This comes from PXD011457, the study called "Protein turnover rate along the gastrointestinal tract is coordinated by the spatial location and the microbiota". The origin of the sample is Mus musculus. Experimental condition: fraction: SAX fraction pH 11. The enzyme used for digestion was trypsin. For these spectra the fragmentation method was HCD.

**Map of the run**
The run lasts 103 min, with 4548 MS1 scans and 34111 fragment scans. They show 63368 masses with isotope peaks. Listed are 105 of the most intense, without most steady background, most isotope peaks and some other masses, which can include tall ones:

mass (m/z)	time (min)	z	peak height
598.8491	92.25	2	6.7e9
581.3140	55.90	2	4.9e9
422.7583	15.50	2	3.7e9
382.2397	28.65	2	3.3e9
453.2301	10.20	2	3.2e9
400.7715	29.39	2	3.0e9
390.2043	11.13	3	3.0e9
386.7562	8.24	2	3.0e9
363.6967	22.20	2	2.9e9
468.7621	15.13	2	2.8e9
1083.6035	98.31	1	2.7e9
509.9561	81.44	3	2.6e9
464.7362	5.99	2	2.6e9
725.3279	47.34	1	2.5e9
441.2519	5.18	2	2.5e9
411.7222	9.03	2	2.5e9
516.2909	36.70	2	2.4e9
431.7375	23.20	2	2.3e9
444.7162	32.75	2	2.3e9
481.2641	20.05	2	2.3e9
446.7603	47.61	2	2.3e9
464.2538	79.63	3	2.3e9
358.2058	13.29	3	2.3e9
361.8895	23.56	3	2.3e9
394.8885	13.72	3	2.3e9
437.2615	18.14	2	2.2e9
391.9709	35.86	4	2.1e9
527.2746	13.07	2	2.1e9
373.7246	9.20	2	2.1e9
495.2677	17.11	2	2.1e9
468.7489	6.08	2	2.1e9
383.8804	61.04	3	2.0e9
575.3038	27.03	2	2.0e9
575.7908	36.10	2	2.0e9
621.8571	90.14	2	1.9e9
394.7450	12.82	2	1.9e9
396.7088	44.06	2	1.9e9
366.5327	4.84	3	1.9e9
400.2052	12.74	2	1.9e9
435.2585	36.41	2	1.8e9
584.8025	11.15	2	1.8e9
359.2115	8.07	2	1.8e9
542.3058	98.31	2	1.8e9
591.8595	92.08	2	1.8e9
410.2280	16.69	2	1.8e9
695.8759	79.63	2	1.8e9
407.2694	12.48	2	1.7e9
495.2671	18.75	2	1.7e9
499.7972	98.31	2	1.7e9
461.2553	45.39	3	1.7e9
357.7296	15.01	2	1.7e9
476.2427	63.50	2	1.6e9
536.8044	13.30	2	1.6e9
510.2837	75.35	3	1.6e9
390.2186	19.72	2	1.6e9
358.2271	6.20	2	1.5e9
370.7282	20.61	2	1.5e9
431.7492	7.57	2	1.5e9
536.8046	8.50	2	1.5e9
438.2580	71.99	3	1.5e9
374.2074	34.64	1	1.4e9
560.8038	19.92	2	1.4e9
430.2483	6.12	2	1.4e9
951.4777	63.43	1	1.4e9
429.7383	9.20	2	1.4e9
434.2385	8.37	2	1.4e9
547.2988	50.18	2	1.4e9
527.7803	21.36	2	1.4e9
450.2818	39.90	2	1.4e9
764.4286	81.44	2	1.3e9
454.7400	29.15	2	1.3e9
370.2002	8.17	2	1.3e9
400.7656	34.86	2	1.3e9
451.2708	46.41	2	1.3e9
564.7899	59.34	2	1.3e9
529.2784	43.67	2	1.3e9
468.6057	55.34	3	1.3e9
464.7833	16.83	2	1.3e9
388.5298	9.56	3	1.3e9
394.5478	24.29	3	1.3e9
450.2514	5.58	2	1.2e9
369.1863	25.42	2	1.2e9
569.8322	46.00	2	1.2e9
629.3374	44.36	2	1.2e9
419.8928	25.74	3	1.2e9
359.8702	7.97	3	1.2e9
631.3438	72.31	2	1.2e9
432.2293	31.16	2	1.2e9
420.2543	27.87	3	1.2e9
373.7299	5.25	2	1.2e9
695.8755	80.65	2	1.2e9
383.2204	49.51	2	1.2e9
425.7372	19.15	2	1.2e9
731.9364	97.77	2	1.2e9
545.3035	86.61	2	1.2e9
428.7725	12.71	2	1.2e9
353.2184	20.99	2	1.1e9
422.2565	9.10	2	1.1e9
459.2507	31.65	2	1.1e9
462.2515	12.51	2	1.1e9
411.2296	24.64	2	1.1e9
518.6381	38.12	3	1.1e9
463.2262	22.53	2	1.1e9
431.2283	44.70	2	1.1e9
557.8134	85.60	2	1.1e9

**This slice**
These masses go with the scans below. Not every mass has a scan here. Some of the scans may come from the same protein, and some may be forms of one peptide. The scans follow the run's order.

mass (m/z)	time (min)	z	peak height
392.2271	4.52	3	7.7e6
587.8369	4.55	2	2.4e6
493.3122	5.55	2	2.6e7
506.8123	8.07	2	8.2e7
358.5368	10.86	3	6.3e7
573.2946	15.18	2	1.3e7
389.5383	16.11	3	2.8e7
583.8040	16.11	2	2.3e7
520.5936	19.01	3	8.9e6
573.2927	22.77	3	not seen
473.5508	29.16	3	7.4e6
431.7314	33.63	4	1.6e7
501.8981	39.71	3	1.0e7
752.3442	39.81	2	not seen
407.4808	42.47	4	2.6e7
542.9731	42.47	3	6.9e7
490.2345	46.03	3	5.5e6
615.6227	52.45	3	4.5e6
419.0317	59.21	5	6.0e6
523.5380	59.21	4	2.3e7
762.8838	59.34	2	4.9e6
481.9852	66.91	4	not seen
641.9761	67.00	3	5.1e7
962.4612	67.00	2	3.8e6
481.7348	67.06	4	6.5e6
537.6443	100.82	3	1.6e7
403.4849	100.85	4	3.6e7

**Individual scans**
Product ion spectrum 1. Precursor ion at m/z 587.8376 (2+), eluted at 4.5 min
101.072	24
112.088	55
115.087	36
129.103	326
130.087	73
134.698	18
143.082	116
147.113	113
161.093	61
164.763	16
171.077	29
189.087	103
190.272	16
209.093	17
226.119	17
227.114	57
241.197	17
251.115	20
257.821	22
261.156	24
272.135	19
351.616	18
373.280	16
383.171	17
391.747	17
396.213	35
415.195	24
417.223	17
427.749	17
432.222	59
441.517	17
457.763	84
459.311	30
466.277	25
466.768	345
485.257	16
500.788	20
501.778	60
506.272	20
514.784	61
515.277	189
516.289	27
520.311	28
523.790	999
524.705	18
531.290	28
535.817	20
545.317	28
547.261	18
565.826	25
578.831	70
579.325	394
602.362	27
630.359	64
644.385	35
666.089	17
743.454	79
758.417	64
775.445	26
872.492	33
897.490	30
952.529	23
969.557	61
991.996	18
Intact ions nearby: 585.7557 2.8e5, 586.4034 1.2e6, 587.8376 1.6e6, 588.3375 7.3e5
First choice: STSRVVQRNK
Confidence: near certain
Other candidates: none
Fragment ions: 101.072 imm. Q, 112.088 imm. R-17, 129.103 y(1)-18, 130.087 y(1)-17, 147.113 y(1), 161.093 a(2), 171.077 b(2)-18, 189.087 b(2), 261.156 y(2), 415.195 b(4)-17, 432.222 b(4), 457.763 b(8)^2, 506.272 b(9)-17^2, 514.784 b(9)^2, 531.290 b(5), 545.317 y(4), 578.831 parent-18^2, 579.325 parent-17^2, 602.362 a(6), 630.359 b(6), 644.385 y(5), 743.454 y(6), 758.417 b(7), 897.490 b(8)-17, 969.557 y(8)-17

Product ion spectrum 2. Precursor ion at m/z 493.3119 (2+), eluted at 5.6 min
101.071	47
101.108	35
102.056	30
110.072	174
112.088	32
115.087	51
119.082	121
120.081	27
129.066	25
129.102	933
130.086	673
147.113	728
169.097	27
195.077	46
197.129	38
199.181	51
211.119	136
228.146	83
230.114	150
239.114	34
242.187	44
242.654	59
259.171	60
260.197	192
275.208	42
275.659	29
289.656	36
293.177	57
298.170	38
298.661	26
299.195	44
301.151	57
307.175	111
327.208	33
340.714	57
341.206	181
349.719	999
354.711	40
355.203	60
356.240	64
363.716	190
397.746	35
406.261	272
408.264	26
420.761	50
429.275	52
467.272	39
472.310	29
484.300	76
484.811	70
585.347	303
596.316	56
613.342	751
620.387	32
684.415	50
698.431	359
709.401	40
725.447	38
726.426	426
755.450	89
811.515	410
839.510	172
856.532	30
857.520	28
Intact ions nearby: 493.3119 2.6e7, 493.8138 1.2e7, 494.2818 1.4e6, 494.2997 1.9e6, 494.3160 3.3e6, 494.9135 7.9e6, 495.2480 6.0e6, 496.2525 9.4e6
First choice: ARKQEIIK
Confidence: near certain
Other candidates: none
Fragment ions: 101.071 imm. Q, 101.108 imm. K, 102.056 imm. E, 112.088 imm. R-17, 129.102 y(1)-18, 130.086 y(1)-17, 147.113 y(1), 211.119 b(2)-17, 228.146 b(2), 242.187 y(2)-18, 242.654 b(4)^2, 260.197 y(2), 298.170 b(5)-18^2, 298.661 b(5)-17^2, 307.175 b(5)^2, 354.711 b(6)-18^2, 355.203 b(6)-17^2, 356.240 b(3), 363.716 b(6)^2, 467.272 b(4)-17, 484.300 b(4), 585.347 a(5), 596.316 b(5)-17, 613.342 b(5), 698.431 a(6), 709.401 b(6)-17, 726.426 b(6), 811.515 a(7), 839.510 b(7)

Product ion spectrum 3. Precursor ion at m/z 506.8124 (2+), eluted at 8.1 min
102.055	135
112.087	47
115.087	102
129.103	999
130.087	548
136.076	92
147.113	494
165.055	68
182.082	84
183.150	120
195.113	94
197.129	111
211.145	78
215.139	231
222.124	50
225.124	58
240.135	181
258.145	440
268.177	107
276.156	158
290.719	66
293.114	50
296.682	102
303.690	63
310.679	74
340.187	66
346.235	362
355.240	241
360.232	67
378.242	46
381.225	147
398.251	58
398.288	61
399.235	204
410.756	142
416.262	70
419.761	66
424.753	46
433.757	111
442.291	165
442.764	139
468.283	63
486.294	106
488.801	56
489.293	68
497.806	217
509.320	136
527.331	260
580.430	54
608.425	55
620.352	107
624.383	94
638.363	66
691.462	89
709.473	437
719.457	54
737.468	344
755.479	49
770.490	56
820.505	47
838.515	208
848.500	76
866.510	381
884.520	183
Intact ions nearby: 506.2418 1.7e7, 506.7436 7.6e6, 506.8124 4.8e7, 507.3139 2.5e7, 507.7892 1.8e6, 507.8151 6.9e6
First choice: ELRKPLEK
Confidence: near certain
Other candidates: none
Fragment ions: 102.055 a(1), 112.087 imm. R-17, 129.103 y(1)-18, 130.087 y(1)-17, 147.113 y(1), 183.150 internal PL-28, 211.145 internal PL, 215.139 a(2), 225.124 b(2)-18, 258.145 y(2)-18, 276.156 y(2), 303.690 b(5)-18^2, 340.187 internal PLE, 360.232 b(6)-18^2, 381.225 b(3)-18, 398.288 internal LRK, 399.235 b(3), 424.753 b(7)-18^2, 433.757 b(7)^2, 442.291 y(7)^2, 468.283 y(4)-18, 486.294 y(4), 497.806 parent-18^2, 509.320 b(4)-18, 527.331 b(4), 624.383 b(5), 709.473 a(6), 719.457 b(6)-18, 737.468 b(6), 770.490 y(6), 838.515 a(7), 848.500 b(7)-18, 866.510 b(7)

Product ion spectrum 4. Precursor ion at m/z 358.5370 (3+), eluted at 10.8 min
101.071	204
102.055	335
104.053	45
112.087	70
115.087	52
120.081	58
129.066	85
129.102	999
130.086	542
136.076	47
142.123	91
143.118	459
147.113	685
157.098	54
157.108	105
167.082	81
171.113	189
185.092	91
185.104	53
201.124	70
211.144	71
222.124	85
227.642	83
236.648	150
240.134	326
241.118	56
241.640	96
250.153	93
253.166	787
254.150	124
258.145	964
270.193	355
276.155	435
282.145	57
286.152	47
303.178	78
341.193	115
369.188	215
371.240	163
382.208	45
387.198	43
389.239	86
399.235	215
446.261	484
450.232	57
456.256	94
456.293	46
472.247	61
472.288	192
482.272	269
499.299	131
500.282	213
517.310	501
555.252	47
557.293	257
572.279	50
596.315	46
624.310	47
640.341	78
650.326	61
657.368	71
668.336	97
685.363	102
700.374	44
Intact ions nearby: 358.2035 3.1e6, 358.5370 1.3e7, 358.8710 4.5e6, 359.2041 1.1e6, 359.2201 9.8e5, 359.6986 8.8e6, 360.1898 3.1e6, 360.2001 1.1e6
First choice: LRETQGIEK
Confidence: near certain
Other candidates: none
Fragment ions: 101.071 imm. Q, 102.055 imm. E, 112.087 imm. R-17, 129.102 y(1)-18, 130.086 y(1)-17, 143.118 internal GI-28, 147.113 y(1), 171.113 internal GI, 241.640 b(4)-18^2, 253.166 b(2)-17, 258.145 y(2)-18, 270.193 b(2), 276.155 y(2), 286.152 internal RE, 369.188 internal RET-18, 371.240 a(3), 382.208 b(3)-17, 387.198 internal RET, 389.239 y(3), 399.235 b(3), 446.261 y(4), 472.247 y(8)-17^2, 472.288 a(4), 482.272 b(4)-18, 500.282 b(4), 557.293 y(5)-17, 657.368 a(6), 668.336 b(6)-17, 685.363 b(6)

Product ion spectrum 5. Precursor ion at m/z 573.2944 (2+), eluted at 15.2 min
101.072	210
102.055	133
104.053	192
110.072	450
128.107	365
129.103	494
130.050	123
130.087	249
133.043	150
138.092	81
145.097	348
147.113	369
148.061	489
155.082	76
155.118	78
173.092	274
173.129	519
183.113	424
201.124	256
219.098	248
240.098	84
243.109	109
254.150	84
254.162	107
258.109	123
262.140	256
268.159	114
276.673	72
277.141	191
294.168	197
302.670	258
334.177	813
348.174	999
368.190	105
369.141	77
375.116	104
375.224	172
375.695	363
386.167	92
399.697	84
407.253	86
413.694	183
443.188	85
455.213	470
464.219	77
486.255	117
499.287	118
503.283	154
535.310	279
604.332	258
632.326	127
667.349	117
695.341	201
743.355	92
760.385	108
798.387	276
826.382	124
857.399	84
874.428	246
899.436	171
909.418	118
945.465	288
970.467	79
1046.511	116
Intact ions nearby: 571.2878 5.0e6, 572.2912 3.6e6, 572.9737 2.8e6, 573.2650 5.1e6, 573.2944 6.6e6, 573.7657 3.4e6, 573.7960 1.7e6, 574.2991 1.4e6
First choice: VTANQEQIDK
Confidence: near certain
Other candidates: none
Fragment ions: 101.072 imm. Q, 102.055 imm. E, 129.103 y(1)-18, 130.087 y(1)-17, 147.113 y(1), 173.129 a(2), 183.113 b(2)-18, 201.124 b(2), 254.150 b(3)-18, 262.140 y(2), 368.190 b(4)-18, 375.224 y(3), 386.167 internal QEQ, 443.188 internal ANQE, 486.255 y(4)-17, 503.283 y(4), 632.326 y(5), 743.355 y(6)-17, 760.385 y(6), 857.399 y(7)-17, 874.428 y(7), 945.465 y(8), 1046.511 y(9)
Another precursor seems to contribute: HRLQC[Carbamidomethyl]MTAE [z=2] - 148.061 y(1), 219.098 y(2), 294.168 b(2), 407.253 b(3), 535.310 b(4), 695.341 b(5), 826.382 b(6)

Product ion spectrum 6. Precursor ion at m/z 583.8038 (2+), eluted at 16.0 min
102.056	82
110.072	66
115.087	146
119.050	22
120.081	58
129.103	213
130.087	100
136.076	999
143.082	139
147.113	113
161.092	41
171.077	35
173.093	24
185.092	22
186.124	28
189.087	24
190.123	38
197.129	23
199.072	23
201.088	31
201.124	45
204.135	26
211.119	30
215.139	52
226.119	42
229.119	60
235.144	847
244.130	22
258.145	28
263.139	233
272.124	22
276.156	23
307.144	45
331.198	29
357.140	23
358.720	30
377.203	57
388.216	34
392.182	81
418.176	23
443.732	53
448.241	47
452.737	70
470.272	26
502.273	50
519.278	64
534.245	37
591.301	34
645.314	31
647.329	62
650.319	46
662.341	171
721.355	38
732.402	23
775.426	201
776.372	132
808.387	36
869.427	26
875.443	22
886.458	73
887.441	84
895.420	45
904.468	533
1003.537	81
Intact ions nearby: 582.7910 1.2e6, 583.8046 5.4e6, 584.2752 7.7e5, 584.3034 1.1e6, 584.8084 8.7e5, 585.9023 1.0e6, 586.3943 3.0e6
First choice: YVEIARQC[Carbamidomethyl]K
Confidence: near certain
Other candidates: none
Fragment ions: 102.056 imm. E, 129.103 y(1)-18, 130.087 y(1)-17, 136.076 imm. Y, 147.113 y(1), 201.124 internal VE-28, 229.119 internal VE, 235.144 a(2), 263.139 b(2), 307.144 y(2), 388.216 y(6)^2, 392.182 b(3), 418.176 y(3)-17, 443.732 y(7)-18^2, 452.737 y(7)^2, 470.272 internal EIAR, 502.273 y(8)^2, 591.301 y(4), 645.314 y(5)-17, 662.341 y(5), 732.402 b(6), 775.426 y(6), 886.458 y(7)-18, 887.441 y(7)-17, 904.468 y(7), 1003.537 y(8)
Another precursor seems to contribute: AAESSAMAATEK [z=2] - 143.082 b(2), 272.124 b(3), 276.156 y(2), 377.203 y(3), 448.241 y(4), 519.278 y(5), 650.319 y(6), 721.355 y(7), 808.387 y(8), 895.420 y(9)

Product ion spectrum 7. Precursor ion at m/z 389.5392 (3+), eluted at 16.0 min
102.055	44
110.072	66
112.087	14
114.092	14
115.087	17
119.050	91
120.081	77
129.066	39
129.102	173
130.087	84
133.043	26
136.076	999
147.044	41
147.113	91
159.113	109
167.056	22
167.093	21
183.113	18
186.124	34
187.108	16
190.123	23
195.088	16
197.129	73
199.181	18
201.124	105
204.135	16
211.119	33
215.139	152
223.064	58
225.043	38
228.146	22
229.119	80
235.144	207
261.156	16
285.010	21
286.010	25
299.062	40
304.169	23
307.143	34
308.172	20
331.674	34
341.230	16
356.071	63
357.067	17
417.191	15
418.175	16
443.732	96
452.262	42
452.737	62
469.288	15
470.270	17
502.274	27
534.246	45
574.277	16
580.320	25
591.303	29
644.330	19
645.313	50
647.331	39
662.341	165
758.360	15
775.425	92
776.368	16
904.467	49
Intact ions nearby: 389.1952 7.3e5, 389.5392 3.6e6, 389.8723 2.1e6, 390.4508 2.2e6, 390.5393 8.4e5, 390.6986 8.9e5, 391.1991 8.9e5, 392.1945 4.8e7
The same neutral mass as scan 6, at another charge and at about the same time. Recurring here: that scan's y(1), y(2), y(4), y(5), y(6), y(7), y(7)^2 and y(8)^2.
First choice: YVEIARQC[Carbamidomethyl]K
Confidence: near certain
Other candidates: none
Fragment ions: 102.055 imm. E, 112.087 imm. R-17, 129.102 y(1)-18, 130.087 y(1)-17, 133.043 imm. C(cam), 136.076 imm. Y, 147.113 y(1), 201.124 internal VE-28, 228.146 internal AR, 229.119 internal VE, 235.144 a(2), 307.143 y(2), 331.674 y(5)^2, 341.230 internal IAR, 417.191 y(3)-18, 418.175 y(3)-17, 443.732 y(7)-18^2, 452.737 y(7)^2, 469.288 internal IARQ, 470.270 internal EIAR, 502.274 y(8)^2, 574.277 y(4)-17, 591.303 y(4), 645.313 y(5)-17, 662.341 y(5), 775.425 y(6), 904.467 y(7)

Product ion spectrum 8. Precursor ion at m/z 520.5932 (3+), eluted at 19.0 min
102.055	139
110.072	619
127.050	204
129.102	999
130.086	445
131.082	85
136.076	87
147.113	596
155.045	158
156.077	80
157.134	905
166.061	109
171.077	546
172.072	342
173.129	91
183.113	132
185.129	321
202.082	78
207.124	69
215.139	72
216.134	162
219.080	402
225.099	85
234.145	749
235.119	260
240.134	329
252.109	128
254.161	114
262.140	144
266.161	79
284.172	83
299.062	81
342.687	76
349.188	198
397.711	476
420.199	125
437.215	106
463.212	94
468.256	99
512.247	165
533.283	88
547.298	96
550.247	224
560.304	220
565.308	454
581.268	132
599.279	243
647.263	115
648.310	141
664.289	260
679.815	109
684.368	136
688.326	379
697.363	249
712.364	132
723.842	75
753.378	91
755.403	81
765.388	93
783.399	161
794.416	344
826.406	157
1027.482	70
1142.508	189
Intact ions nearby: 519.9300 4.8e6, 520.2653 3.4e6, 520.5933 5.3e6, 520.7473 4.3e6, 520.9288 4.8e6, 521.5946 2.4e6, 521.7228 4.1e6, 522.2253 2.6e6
First choice: LAPREESLNSNDSK
Confidence: near certain
Other candidates: none
Fragment ions: 102.055 imm. E, 129.102 y(1)-18, 130.086 y(1)-17, 147.113 y(1), 157.134 a(2), 185.129 b(2), 216.134 y(2)-18, 234.145 y(2), 463.212 y(4), 512.247 internal PREE, 550.247 y(5), 599.279 internal PREES, 647.263 y(6)-17, 664.289 y(6), 679.815 y(12)-17^2, 688.326 y(12)^2, 712.364 internal PREESL, 723.842 y(13)^2, 755.403 a(7), 765.388 b(7)-18, 783.399 b(7)

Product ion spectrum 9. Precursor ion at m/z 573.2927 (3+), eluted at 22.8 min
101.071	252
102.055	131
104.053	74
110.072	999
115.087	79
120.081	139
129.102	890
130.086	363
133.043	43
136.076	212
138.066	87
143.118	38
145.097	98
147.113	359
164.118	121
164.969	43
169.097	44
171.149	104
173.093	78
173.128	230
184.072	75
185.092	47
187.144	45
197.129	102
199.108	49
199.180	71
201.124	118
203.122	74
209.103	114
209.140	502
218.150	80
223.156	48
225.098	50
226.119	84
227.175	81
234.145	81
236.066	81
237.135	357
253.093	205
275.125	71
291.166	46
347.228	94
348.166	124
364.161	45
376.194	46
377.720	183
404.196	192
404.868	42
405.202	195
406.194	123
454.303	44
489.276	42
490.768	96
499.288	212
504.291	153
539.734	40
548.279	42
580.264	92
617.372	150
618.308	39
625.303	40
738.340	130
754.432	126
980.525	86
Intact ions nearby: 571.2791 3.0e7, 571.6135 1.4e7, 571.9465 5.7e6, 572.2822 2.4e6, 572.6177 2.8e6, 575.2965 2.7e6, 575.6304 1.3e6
First choice: HVESIGDPEHISRNK
Confidence: near certain
Other candidates: none
Fragment ions: 102.055 imm. E, 110.072 imm. H, 129.102 y(1)-18, 130.086 y(1)-17, 147.113 y(1), 173.128 internal SI-28, 201.124 internal SI, 209.140 a(2), 237.135 b(2), 348.166 b(3)-18, 364.161 internal PEH, 377.720 y(6)^2, 490.768 y(8)^2, 504.291 y(4), 548.279 y(9)^2, 617.372 y(5), 738.340 b(7), 754.432 y(6), 980.525 y(8)

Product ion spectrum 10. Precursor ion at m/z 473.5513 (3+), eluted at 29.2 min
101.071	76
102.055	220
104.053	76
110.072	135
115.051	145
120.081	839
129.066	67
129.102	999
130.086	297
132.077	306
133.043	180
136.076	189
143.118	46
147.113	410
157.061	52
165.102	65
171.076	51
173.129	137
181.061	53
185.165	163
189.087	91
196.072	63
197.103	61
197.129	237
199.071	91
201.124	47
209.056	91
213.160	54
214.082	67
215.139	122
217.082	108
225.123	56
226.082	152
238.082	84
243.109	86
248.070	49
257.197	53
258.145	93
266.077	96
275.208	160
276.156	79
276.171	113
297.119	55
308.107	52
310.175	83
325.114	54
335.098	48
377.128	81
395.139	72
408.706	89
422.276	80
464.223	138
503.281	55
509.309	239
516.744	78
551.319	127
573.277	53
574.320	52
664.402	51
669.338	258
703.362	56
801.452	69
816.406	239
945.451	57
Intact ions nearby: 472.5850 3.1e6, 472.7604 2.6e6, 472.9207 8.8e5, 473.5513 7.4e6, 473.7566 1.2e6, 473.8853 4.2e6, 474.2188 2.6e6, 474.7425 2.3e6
First choice: NQGSSEFC[Carbamidomethyl]SFKK
Confidence: near certain
Other candidates: none
Fragment ions: 101.071 imm. Q, 102.055 imm. E, 120.081 imm. F, 129.102 y(1)-18, 130.086 y(1)-17, 133.043 imm. C(cam), 147.113 y(1), 226.082 b(2)-17, 243.109 b(2), 257.197 y(2)-18, 275.208 y(2), 377.128 internal FC[Carbamidomethyl]S-18, 395.139 internal FC[Carbamidomethyl]S, 408.706 y(6)^2, 422.276 y(3), 464.223 y(7)-18^2, 509.309 y(4), 516.744 y(8)^2, 669.338 y(5), 816.406 y(6), 945.451 y(7)

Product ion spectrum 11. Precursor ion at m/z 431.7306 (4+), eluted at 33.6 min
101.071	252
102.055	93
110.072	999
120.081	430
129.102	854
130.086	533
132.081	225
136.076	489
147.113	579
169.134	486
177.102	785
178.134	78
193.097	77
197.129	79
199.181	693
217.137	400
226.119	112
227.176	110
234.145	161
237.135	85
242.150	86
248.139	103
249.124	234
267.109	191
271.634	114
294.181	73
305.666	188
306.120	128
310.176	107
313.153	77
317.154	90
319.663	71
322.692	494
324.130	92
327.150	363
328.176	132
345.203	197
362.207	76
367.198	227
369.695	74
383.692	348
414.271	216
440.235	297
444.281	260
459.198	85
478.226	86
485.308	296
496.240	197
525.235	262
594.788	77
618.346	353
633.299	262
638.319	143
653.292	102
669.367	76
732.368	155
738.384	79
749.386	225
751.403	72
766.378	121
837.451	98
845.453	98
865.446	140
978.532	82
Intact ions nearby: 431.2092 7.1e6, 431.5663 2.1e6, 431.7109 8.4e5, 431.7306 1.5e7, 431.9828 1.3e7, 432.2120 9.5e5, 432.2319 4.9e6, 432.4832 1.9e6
First choice: LIC[Carbamidomethyl]RAHQLVHEGYK
Confidence: near certain
Other candidates: none
Fragment ions: 101.071 imm. Q, 102.055 imm. E, 110.072 imm. H, 129.102 y(1)-18, 130.086 y(1)-17, 136.076 imm. Y, 147.113 y(1), 199.181 a(2), 227.176 b(2), 306.120 internal HEG-18, 310.176 y(2), 317.154 y(5)^2, 324.130 internal HEG, 367.198 y(3), 440.235 b(7)^2, 478.226 y(4)-18, 496.240 y(4), 525.235 internal C[Carbamidomethyl]RAH, 633.299 y(5), 732.368 y(6), 751.403 b(6), 845.453 y(7)

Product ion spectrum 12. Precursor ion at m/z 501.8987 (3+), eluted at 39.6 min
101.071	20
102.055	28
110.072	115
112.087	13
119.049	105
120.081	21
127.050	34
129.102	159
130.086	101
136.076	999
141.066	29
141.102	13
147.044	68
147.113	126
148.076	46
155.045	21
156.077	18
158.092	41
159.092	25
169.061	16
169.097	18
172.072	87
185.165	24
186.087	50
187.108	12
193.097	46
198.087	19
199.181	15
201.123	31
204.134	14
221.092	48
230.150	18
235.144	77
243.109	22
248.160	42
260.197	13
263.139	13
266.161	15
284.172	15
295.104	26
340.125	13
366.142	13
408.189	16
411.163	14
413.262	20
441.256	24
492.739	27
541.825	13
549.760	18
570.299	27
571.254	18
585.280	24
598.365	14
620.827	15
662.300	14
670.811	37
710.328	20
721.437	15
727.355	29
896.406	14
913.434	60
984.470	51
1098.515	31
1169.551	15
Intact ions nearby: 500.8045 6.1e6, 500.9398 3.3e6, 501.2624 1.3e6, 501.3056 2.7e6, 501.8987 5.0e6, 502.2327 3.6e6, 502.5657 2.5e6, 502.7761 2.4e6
First choice: YGNANAWRYC[Carbamidomethyl]TK
Confidence: near certain
Other candidates: none
Fragment ions: 112.087 imm. R-17, 129.102 y(1)-18, 130.086 y(1)-17, 136.076 imm. Y, 147.113 y(1), 158.092 internal NA-28, 159.092 imm. W, 172.072 internal GN, 186.087 internal NA, 193.097 a(2), 221.092 b(2), 230.150 y(2)-18, 243.109 internal GNA, 248.160 y(2), 408.189 y(3), 492.739 y(7)^2, 549.760 y(8)^2, 571.254 y(4), 585.280 y(9)^2, 662.300 y(11)-17^2, 670.811 y(11)^2, 710.328 y(5)-17, 727.355 y(5), 896.406 y(6)-17, 913.434 y(6), 984.470 y(7), 1098.515 y(8), 1169.551 y(9)

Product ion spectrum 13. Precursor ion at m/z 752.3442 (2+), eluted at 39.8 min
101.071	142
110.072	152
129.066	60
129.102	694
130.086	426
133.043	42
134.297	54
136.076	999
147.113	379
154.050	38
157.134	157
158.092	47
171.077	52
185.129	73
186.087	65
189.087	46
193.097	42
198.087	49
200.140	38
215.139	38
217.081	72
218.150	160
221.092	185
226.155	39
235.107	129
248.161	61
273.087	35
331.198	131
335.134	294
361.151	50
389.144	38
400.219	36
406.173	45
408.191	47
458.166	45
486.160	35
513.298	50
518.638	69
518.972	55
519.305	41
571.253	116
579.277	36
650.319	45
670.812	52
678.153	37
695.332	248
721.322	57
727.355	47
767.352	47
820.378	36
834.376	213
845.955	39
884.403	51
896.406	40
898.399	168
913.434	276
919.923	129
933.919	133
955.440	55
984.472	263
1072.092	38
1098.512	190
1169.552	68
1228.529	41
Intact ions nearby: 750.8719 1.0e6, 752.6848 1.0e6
The same neutral mass as scan 12, in a different charge state and at about the same time. The peaks in common include that scan's y(3), y(4), y(5), y(6), y(7), y(8), y(9) and y(11)^2.
First choice: YGNANAWRYC[Carbamidomethyl]TK
Confidence: near certain
Other candidates: none
Fragment ions: 129.102 y(1)-18, 130.086 y(1)-17, 133.043 imm. C(cam), 136.076 imm. Y, 147.113 y(1), 158.092 internal NA-28, 186.087 internal NA, 193.097 a(2), 221.092 b(2), 248.161 y(2), 335.134 b(3), 389.144 b(4)-17, 406.173 b(4), 408.191 y(3), 571.253 y(4), 670.812 y(11)^2, 727.355 y(5), 896.406 y(6)-17, 913.434 y(6), 984.472 y(7), 1098.512 y(8), 1169.552 y(9)

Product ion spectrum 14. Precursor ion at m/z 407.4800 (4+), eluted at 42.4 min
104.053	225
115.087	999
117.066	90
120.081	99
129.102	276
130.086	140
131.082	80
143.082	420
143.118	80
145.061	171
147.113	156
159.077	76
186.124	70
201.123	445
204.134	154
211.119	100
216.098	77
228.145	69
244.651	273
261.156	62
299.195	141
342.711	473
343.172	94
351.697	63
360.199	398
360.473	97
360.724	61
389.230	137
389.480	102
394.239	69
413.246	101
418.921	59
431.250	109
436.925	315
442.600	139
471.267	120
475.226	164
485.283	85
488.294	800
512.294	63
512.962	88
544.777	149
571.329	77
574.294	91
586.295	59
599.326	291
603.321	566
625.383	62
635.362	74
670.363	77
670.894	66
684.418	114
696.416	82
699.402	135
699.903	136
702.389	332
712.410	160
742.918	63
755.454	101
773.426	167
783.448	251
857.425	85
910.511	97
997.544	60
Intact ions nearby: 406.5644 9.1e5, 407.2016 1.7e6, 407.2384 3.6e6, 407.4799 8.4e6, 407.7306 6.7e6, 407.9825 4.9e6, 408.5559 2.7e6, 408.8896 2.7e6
First choice: AASGALRNLAVDARNK
Confidence: near certain
Other candidates: none
Fragment ions: 115.087 a(2), 117.066 internal SG-28, 129.102 y(1)-18, 130.086 y(1)-17, 131.082 y(2)^2, 143.082 b(2), 145.061 internal SG, 147.113 y(1), 159.077 internal AS, 216.098 internal ASG, 228.145 internal AR, 244.651 y(4)^2, 261.156 y(2), 343.172 internal DAR, 351.697 y(6)^2, 471.267 y(4)-17, 488.294 y(4), 586.295 y(5)-17, 603.321 y(5), 670.894 y(12)^2, 699.402 y(13)^2, 699.903 y(13)^2+i, 702.389 y(6), 742.918 y(14)^2, 773.426 y(7)

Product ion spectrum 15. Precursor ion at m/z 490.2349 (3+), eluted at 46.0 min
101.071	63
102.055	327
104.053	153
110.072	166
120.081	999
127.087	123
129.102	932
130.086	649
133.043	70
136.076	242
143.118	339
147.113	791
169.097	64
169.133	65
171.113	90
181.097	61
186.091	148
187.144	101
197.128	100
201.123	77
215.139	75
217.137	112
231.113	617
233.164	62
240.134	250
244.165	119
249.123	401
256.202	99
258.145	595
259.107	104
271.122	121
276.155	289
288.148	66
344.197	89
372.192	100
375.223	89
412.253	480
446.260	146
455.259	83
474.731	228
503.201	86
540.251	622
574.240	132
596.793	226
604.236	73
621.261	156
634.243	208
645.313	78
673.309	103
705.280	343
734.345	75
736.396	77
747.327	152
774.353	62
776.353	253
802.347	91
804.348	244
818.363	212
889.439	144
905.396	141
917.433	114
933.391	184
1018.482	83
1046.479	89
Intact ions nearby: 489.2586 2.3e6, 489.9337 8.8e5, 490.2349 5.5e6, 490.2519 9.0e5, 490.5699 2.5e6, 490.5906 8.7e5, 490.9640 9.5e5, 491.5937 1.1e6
First choice: EFIMRC[Carbamidomethyl]GEAVEK
Confidence: near certain
Other candidates: none
Fragment ions: 102.055 a(1), 104.053 imm. M, 120.081 imm. F, 129.102 y(1)-18, 130.086 y(1)-17, 133.043 imm. C(cam), 143.118 internal AV-28, 147.113 y(1), 171.113 internal AV, 249.123 a(2), 258.145 y(2)-18, 259.107 b(2)-18, 276.155 y(2), 288.148 internal MR, 372.192 b(3)-18, 375.223 y(3), 446.260 y(4), 474.731 y(8)^2, 503.201 internal RC[Carbamidomethyl]GE, 540.251 y(9)^2, 596.793 y(10)^2

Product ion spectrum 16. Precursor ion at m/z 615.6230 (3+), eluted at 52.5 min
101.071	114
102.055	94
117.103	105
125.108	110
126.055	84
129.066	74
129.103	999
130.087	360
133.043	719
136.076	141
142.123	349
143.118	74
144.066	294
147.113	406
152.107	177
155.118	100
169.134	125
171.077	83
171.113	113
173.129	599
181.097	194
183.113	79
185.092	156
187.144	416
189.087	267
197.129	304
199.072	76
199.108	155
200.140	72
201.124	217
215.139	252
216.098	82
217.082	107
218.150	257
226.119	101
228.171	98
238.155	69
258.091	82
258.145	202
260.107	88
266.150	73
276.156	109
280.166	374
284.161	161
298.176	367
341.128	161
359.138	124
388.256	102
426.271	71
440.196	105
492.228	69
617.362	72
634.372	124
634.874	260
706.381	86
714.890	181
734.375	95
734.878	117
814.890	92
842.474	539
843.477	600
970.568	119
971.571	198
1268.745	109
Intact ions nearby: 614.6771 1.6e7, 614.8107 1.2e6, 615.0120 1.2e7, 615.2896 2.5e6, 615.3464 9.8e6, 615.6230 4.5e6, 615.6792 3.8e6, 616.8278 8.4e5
First choice: DTC[Carbamidomethyl]STAYRGIVQSEEK as its M+1 isotope
Confidence: very likely
Other candidates: none
Fragment ions: 101.071 imm. Q, 102.055 imm. E, 129.103 y(1)-18, 130.087 y(1)-17, 133.043 imm. C(cam), 136.076 imm. Y, 147.113 y(1), 189.087 a(2), 199.072 b(2)-18, 217.082 b(2), 258.145 y(2)-18, 276.156 y(2), 492.228 y(4), 734.375 y(13)^2, 734.878 y(13)^2+i

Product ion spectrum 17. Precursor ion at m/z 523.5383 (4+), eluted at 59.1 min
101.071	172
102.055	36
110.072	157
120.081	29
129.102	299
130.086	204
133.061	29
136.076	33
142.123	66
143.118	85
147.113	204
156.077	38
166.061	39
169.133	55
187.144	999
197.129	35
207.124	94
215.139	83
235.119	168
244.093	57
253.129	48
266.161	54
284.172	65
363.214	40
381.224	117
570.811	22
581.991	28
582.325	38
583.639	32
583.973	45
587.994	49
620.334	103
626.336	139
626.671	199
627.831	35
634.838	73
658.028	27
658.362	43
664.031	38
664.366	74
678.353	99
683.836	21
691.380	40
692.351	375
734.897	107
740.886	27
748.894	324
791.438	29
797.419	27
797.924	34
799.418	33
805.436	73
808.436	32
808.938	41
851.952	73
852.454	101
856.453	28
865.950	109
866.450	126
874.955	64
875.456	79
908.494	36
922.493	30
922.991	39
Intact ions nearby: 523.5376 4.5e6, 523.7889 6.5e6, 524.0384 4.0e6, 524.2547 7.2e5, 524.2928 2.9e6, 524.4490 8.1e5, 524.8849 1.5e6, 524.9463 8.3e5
First choice: TLDQIRTIERNQEIPHK
Confidence: near certain
Other candidates: none
Fragment ions: 101.071 imm. Q, 102.055 imm. E, 110.072 imm. H, 129.102 y(1)-18, 130.086 y(1)-17, 147.113 y(1), 187.144 a(2), 197.129 b(2)-18, 215.139 b(2), 266.161 y(2)-18, 284.172 y(2), 363.214 y(3)-18, 381.224 y(3), 587.994 y(14)^3, 626.336 y(15)^3, 626.671 y(15)^3+i, 664.031 y(16)^3, 664.366 y(16)^3+i, 734.897 b(12)^2, 799.418 b(13)^2

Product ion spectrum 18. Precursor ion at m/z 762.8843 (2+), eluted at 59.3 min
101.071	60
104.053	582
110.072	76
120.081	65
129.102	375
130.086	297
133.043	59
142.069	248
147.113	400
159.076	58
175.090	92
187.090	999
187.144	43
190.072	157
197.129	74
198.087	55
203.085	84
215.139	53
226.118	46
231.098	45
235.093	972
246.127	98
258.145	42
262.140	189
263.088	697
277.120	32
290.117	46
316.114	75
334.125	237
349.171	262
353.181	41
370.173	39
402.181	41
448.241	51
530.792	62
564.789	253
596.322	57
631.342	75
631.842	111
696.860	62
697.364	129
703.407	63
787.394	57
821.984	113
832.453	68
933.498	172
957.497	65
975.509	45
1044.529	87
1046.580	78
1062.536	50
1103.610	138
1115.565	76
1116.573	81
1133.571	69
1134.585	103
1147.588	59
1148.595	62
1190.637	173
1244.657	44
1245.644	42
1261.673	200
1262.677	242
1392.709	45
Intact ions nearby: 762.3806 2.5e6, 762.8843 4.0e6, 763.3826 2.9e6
First choice: no confident match

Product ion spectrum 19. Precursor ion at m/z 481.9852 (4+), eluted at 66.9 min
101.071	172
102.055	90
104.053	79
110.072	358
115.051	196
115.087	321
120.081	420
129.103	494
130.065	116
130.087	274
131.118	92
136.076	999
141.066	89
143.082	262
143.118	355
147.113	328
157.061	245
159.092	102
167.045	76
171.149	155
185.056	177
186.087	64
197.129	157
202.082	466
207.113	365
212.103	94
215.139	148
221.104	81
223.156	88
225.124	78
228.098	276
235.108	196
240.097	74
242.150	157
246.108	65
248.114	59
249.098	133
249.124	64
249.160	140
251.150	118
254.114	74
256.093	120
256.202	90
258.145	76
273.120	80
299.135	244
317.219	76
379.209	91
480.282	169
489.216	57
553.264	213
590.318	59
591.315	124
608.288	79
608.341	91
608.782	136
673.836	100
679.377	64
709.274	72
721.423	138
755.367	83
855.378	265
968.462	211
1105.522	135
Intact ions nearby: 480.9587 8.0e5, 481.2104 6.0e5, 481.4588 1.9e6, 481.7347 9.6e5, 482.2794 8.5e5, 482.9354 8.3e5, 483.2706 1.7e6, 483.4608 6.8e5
First choice: SNAAAYLQHLC[Carbamidomethyl]YRNDK as its M+1 isotope
Confidence: near certain
Other candidates: none
Fragment ions: 101.071 imm. Q, 110.072 imm. H, 129.103 y(1)-18, 130.087 y(1)-17, 136.076 imm. Y, 147.113 y(1), 185.056 b(2)-17, 202.082 b(2), 256.093 b(3)-17, 273.120 b(3), 379.209 internal LQH, 553.264 y(8)^2, 608.288 y(9)-18^2, 608.782 y(9)-17^2, 673.836 y(10)^2, 755.367 y(11)^2, 855.378 y(6), 968.462 y(7), 1105.522 y(8)

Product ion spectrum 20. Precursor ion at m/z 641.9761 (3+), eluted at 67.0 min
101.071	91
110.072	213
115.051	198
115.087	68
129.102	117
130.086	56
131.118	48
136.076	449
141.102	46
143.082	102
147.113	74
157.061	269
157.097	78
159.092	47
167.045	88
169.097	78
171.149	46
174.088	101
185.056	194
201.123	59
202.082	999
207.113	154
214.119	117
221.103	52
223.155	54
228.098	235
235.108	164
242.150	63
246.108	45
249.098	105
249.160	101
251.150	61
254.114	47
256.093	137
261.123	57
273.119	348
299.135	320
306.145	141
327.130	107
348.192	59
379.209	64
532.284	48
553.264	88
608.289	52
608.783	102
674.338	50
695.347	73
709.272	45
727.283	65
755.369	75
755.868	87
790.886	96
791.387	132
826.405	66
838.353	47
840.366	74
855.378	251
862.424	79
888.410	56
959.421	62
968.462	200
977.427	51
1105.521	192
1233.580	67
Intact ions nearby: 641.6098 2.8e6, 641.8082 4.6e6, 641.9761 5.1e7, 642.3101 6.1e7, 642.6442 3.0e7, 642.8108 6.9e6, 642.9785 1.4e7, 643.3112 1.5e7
First choice: SNAAAYLQHLC[Carbamidomethyl]YRNDK
Confidence: near certain
Other candidates: none
Fragment ions: 101.071 imm. Q, 110.072 imm. H, 115.087 internal AA-28, 129.102 y(1)-18, 130.086 y(1)-17, 136.076 imm. Y, 143.082 internal AA, 147.113 y(1), 174.088 a(2), 185.056 b(2)-17, 202.082 b(2), 207.113 internal AY-28, 214.119 internal AAA, 223.155 internal HL-28, 235.108 internal AY, 242.150 internal LQ, 251.150 internal HL, 256.093 b(3)-17, 273.119 b(3), 306.145 internal AAY, 327.130 b(4)-17, 348.192 internal AYL, 379.209 internal LQH, 532.284 y(4), 553.264 y(8)^2, 608.289 y(9)-18^2, 608.783 y(9)-17^2, 695.347 y(5), 755.369 y(11)^2, 755.868 y(11)^2+i, 790.886 y(12)^2, 791.387 y(12)^2+i, 826.405 y(13)^2, 838.353 y(6)-17, 855.378 y(6), 968.462 y(7), 1105.521 y(8), 1233.580 y(9)

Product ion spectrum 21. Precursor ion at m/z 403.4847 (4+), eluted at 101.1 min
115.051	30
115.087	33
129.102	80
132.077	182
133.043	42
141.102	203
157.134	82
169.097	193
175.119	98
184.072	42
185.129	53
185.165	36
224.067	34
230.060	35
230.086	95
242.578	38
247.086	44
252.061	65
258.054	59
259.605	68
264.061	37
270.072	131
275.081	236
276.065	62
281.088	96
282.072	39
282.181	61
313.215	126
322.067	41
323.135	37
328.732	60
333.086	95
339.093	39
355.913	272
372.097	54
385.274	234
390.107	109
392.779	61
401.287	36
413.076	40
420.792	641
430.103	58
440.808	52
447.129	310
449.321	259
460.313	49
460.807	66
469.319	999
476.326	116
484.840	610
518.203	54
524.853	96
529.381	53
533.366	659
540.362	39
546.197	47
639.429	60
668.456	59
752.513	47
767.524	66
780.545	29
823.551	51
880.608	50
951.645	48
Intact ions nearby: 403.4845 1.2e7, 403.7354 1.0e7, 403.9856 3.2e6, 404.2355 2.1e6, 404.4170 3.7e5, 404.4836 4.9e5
First choice: NC[Carbamidomethyl]DGVPALVRLLRK
Confidence: near certain
Other candidates: none
Fragment ions: 129.102 y(1)-18, 133.043 imm. C(cam), 141.102 internal PA-28, 157.134 internal AL-28, 169.097 internal PA, 185.129 internal AL, 247.086 a(2), 258.054 b(2)-17, 275.081 b(2), 276.065 internal C[Carbamidomethyl]D, 282.181 internal PAL, 333.086 internal C[Carbamidomethyl]DG, 355.913 y(9)^3, 372.097 b(3)-18, 390.107 b(3), 392.779 y(6)^2, 430.103 b(4)-17, 440.808 y(7)-17^2, 447.129 b(4), 449.321 y(7)^2, 476.326 y(8)-17^2, 484.840 y(8)^2, 518.203 a(5), 524.853 y(9)-17^2, 529.381 y(4), 533.366 y(9)^2, 546.197 b(5), 668.456 y(5)-17, 767.524 y(6)-17, 880.608 y(7)-17, 951.645 y(8)-17

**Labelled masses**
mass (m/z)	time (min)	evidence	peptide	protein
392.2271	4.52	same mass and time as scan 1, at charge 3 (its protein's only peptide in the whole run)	STSRVVQRNK	Exoc4 (rests on one peptide)
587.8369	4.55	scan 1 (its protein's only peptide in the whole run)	STSRVVQRNK	Exoc4 (rests on one peptide)
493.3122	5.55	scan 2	ARKQEIIK	Camk2d (or a close relative)
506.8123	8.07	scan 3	ELRKPLEK	Ctnnd1
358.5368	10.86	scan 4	LRETQGIEK	Ctnnd1
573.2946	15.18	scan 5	VTANQEQIDK	Xrcc6
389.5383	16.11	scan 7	YVEIARQC[Carbamidomethyl]K	Ppp6c
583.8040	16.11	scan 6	YVEIARQC[Carbamidomethyl]K	Ppp6c
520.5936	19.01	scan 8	LAPREESLNSNDSK	Nemf
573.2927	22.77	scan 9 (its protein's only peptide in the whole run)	HVESIGDPEHISRNK	Lrpap1 (rests on one peptide)
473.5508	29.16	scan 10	NQGSSEFC[Carbamidomethyl]SFKK	Dock8
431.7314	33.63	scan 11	LIC[Carbamidomethyl]RAHQLVHEGYK	Ppp6c
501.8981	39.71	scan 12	YGNANAWRYC[Carbamidomethyl]TK	Ppp6c
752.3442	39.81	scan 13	YGNANAWRYC[Carbamidomethyl]TK	Ppp6c
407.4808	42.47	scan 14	AASGALRNLAVDARNK	Ctnnd1
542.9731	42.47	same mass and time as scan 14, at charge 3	AASGALRNLAVDARNK	Ctnnd1
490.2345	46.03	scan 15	EFIMRC[Carbamidomethyl]GEAVEK	Dock8
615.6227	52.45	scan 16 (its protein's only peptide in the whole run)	DTC[Carbamidomethyl]STAYRGIVQSEEK as its M+1 isotope	Exoc4 (rests on one peptide)
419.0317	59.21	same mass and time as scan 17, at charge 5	TLDQIRTIERNQEIPHK	Ppp6c
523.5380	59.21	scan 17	TLDQIRTIERNQEIPHK	Ppp6c
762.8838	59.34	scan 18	not assigned	-
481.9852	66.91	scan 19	SNAAAYLQHLC[Carbamidomethyl]YRNDK as its M+1 isotope	Ctnnd1
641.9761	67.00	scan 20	SNAAAYLQHLC[Carbamidomethyl]YRNDK	Ctnnd1
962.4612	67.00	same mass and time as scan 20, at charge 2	SNAAAYLQHLC[Carbamidomethyl]YRNDK	Ctnnd1
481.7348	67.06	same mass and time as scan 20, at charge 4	SNAAAYLQHLC[Carbamidomethyl]YRNDK	Ctnnd1
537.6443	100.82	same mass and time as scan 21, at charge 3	NC[Carbamidomethyl]DGVPALVRLLRK	Ctnnd1
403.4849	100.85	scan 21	NC[Carbamidomethyl]DGVPALVRLLRK	Ctnnd1

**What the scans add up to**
- Scans 1 and 16: 2 peptides of Exocyst complex component 4 (Exoc4, O35382). These scans cover residues 204-213 and 618-633 of its 975 residues.
- Scans 3, 4, 14, 19, 20 and 21: 5 peptides of Catenin delta-1 (Ctnnd1, P30999). These scans cover residues 384-399, 449-462, 729-744, 796-804 and 834-841 of its 938 residues.
- Scans 6, 7, 11, 12, 13 and 17: 4 peptides of Serine/threonine-protein phosphatase 6 catalytic subunit (Ppp6c, Q9CQR6). These scans cover residues 9-17, 133-144, 172-188 and 232-245 of its 305 residues.
- Scans 10 and 15: 2 peptides of Dedicator of cytokinesis protein 8 (Dock8, Q8C147). These scans cover residues 136-147 and 2020-2031 of its 2100 residues.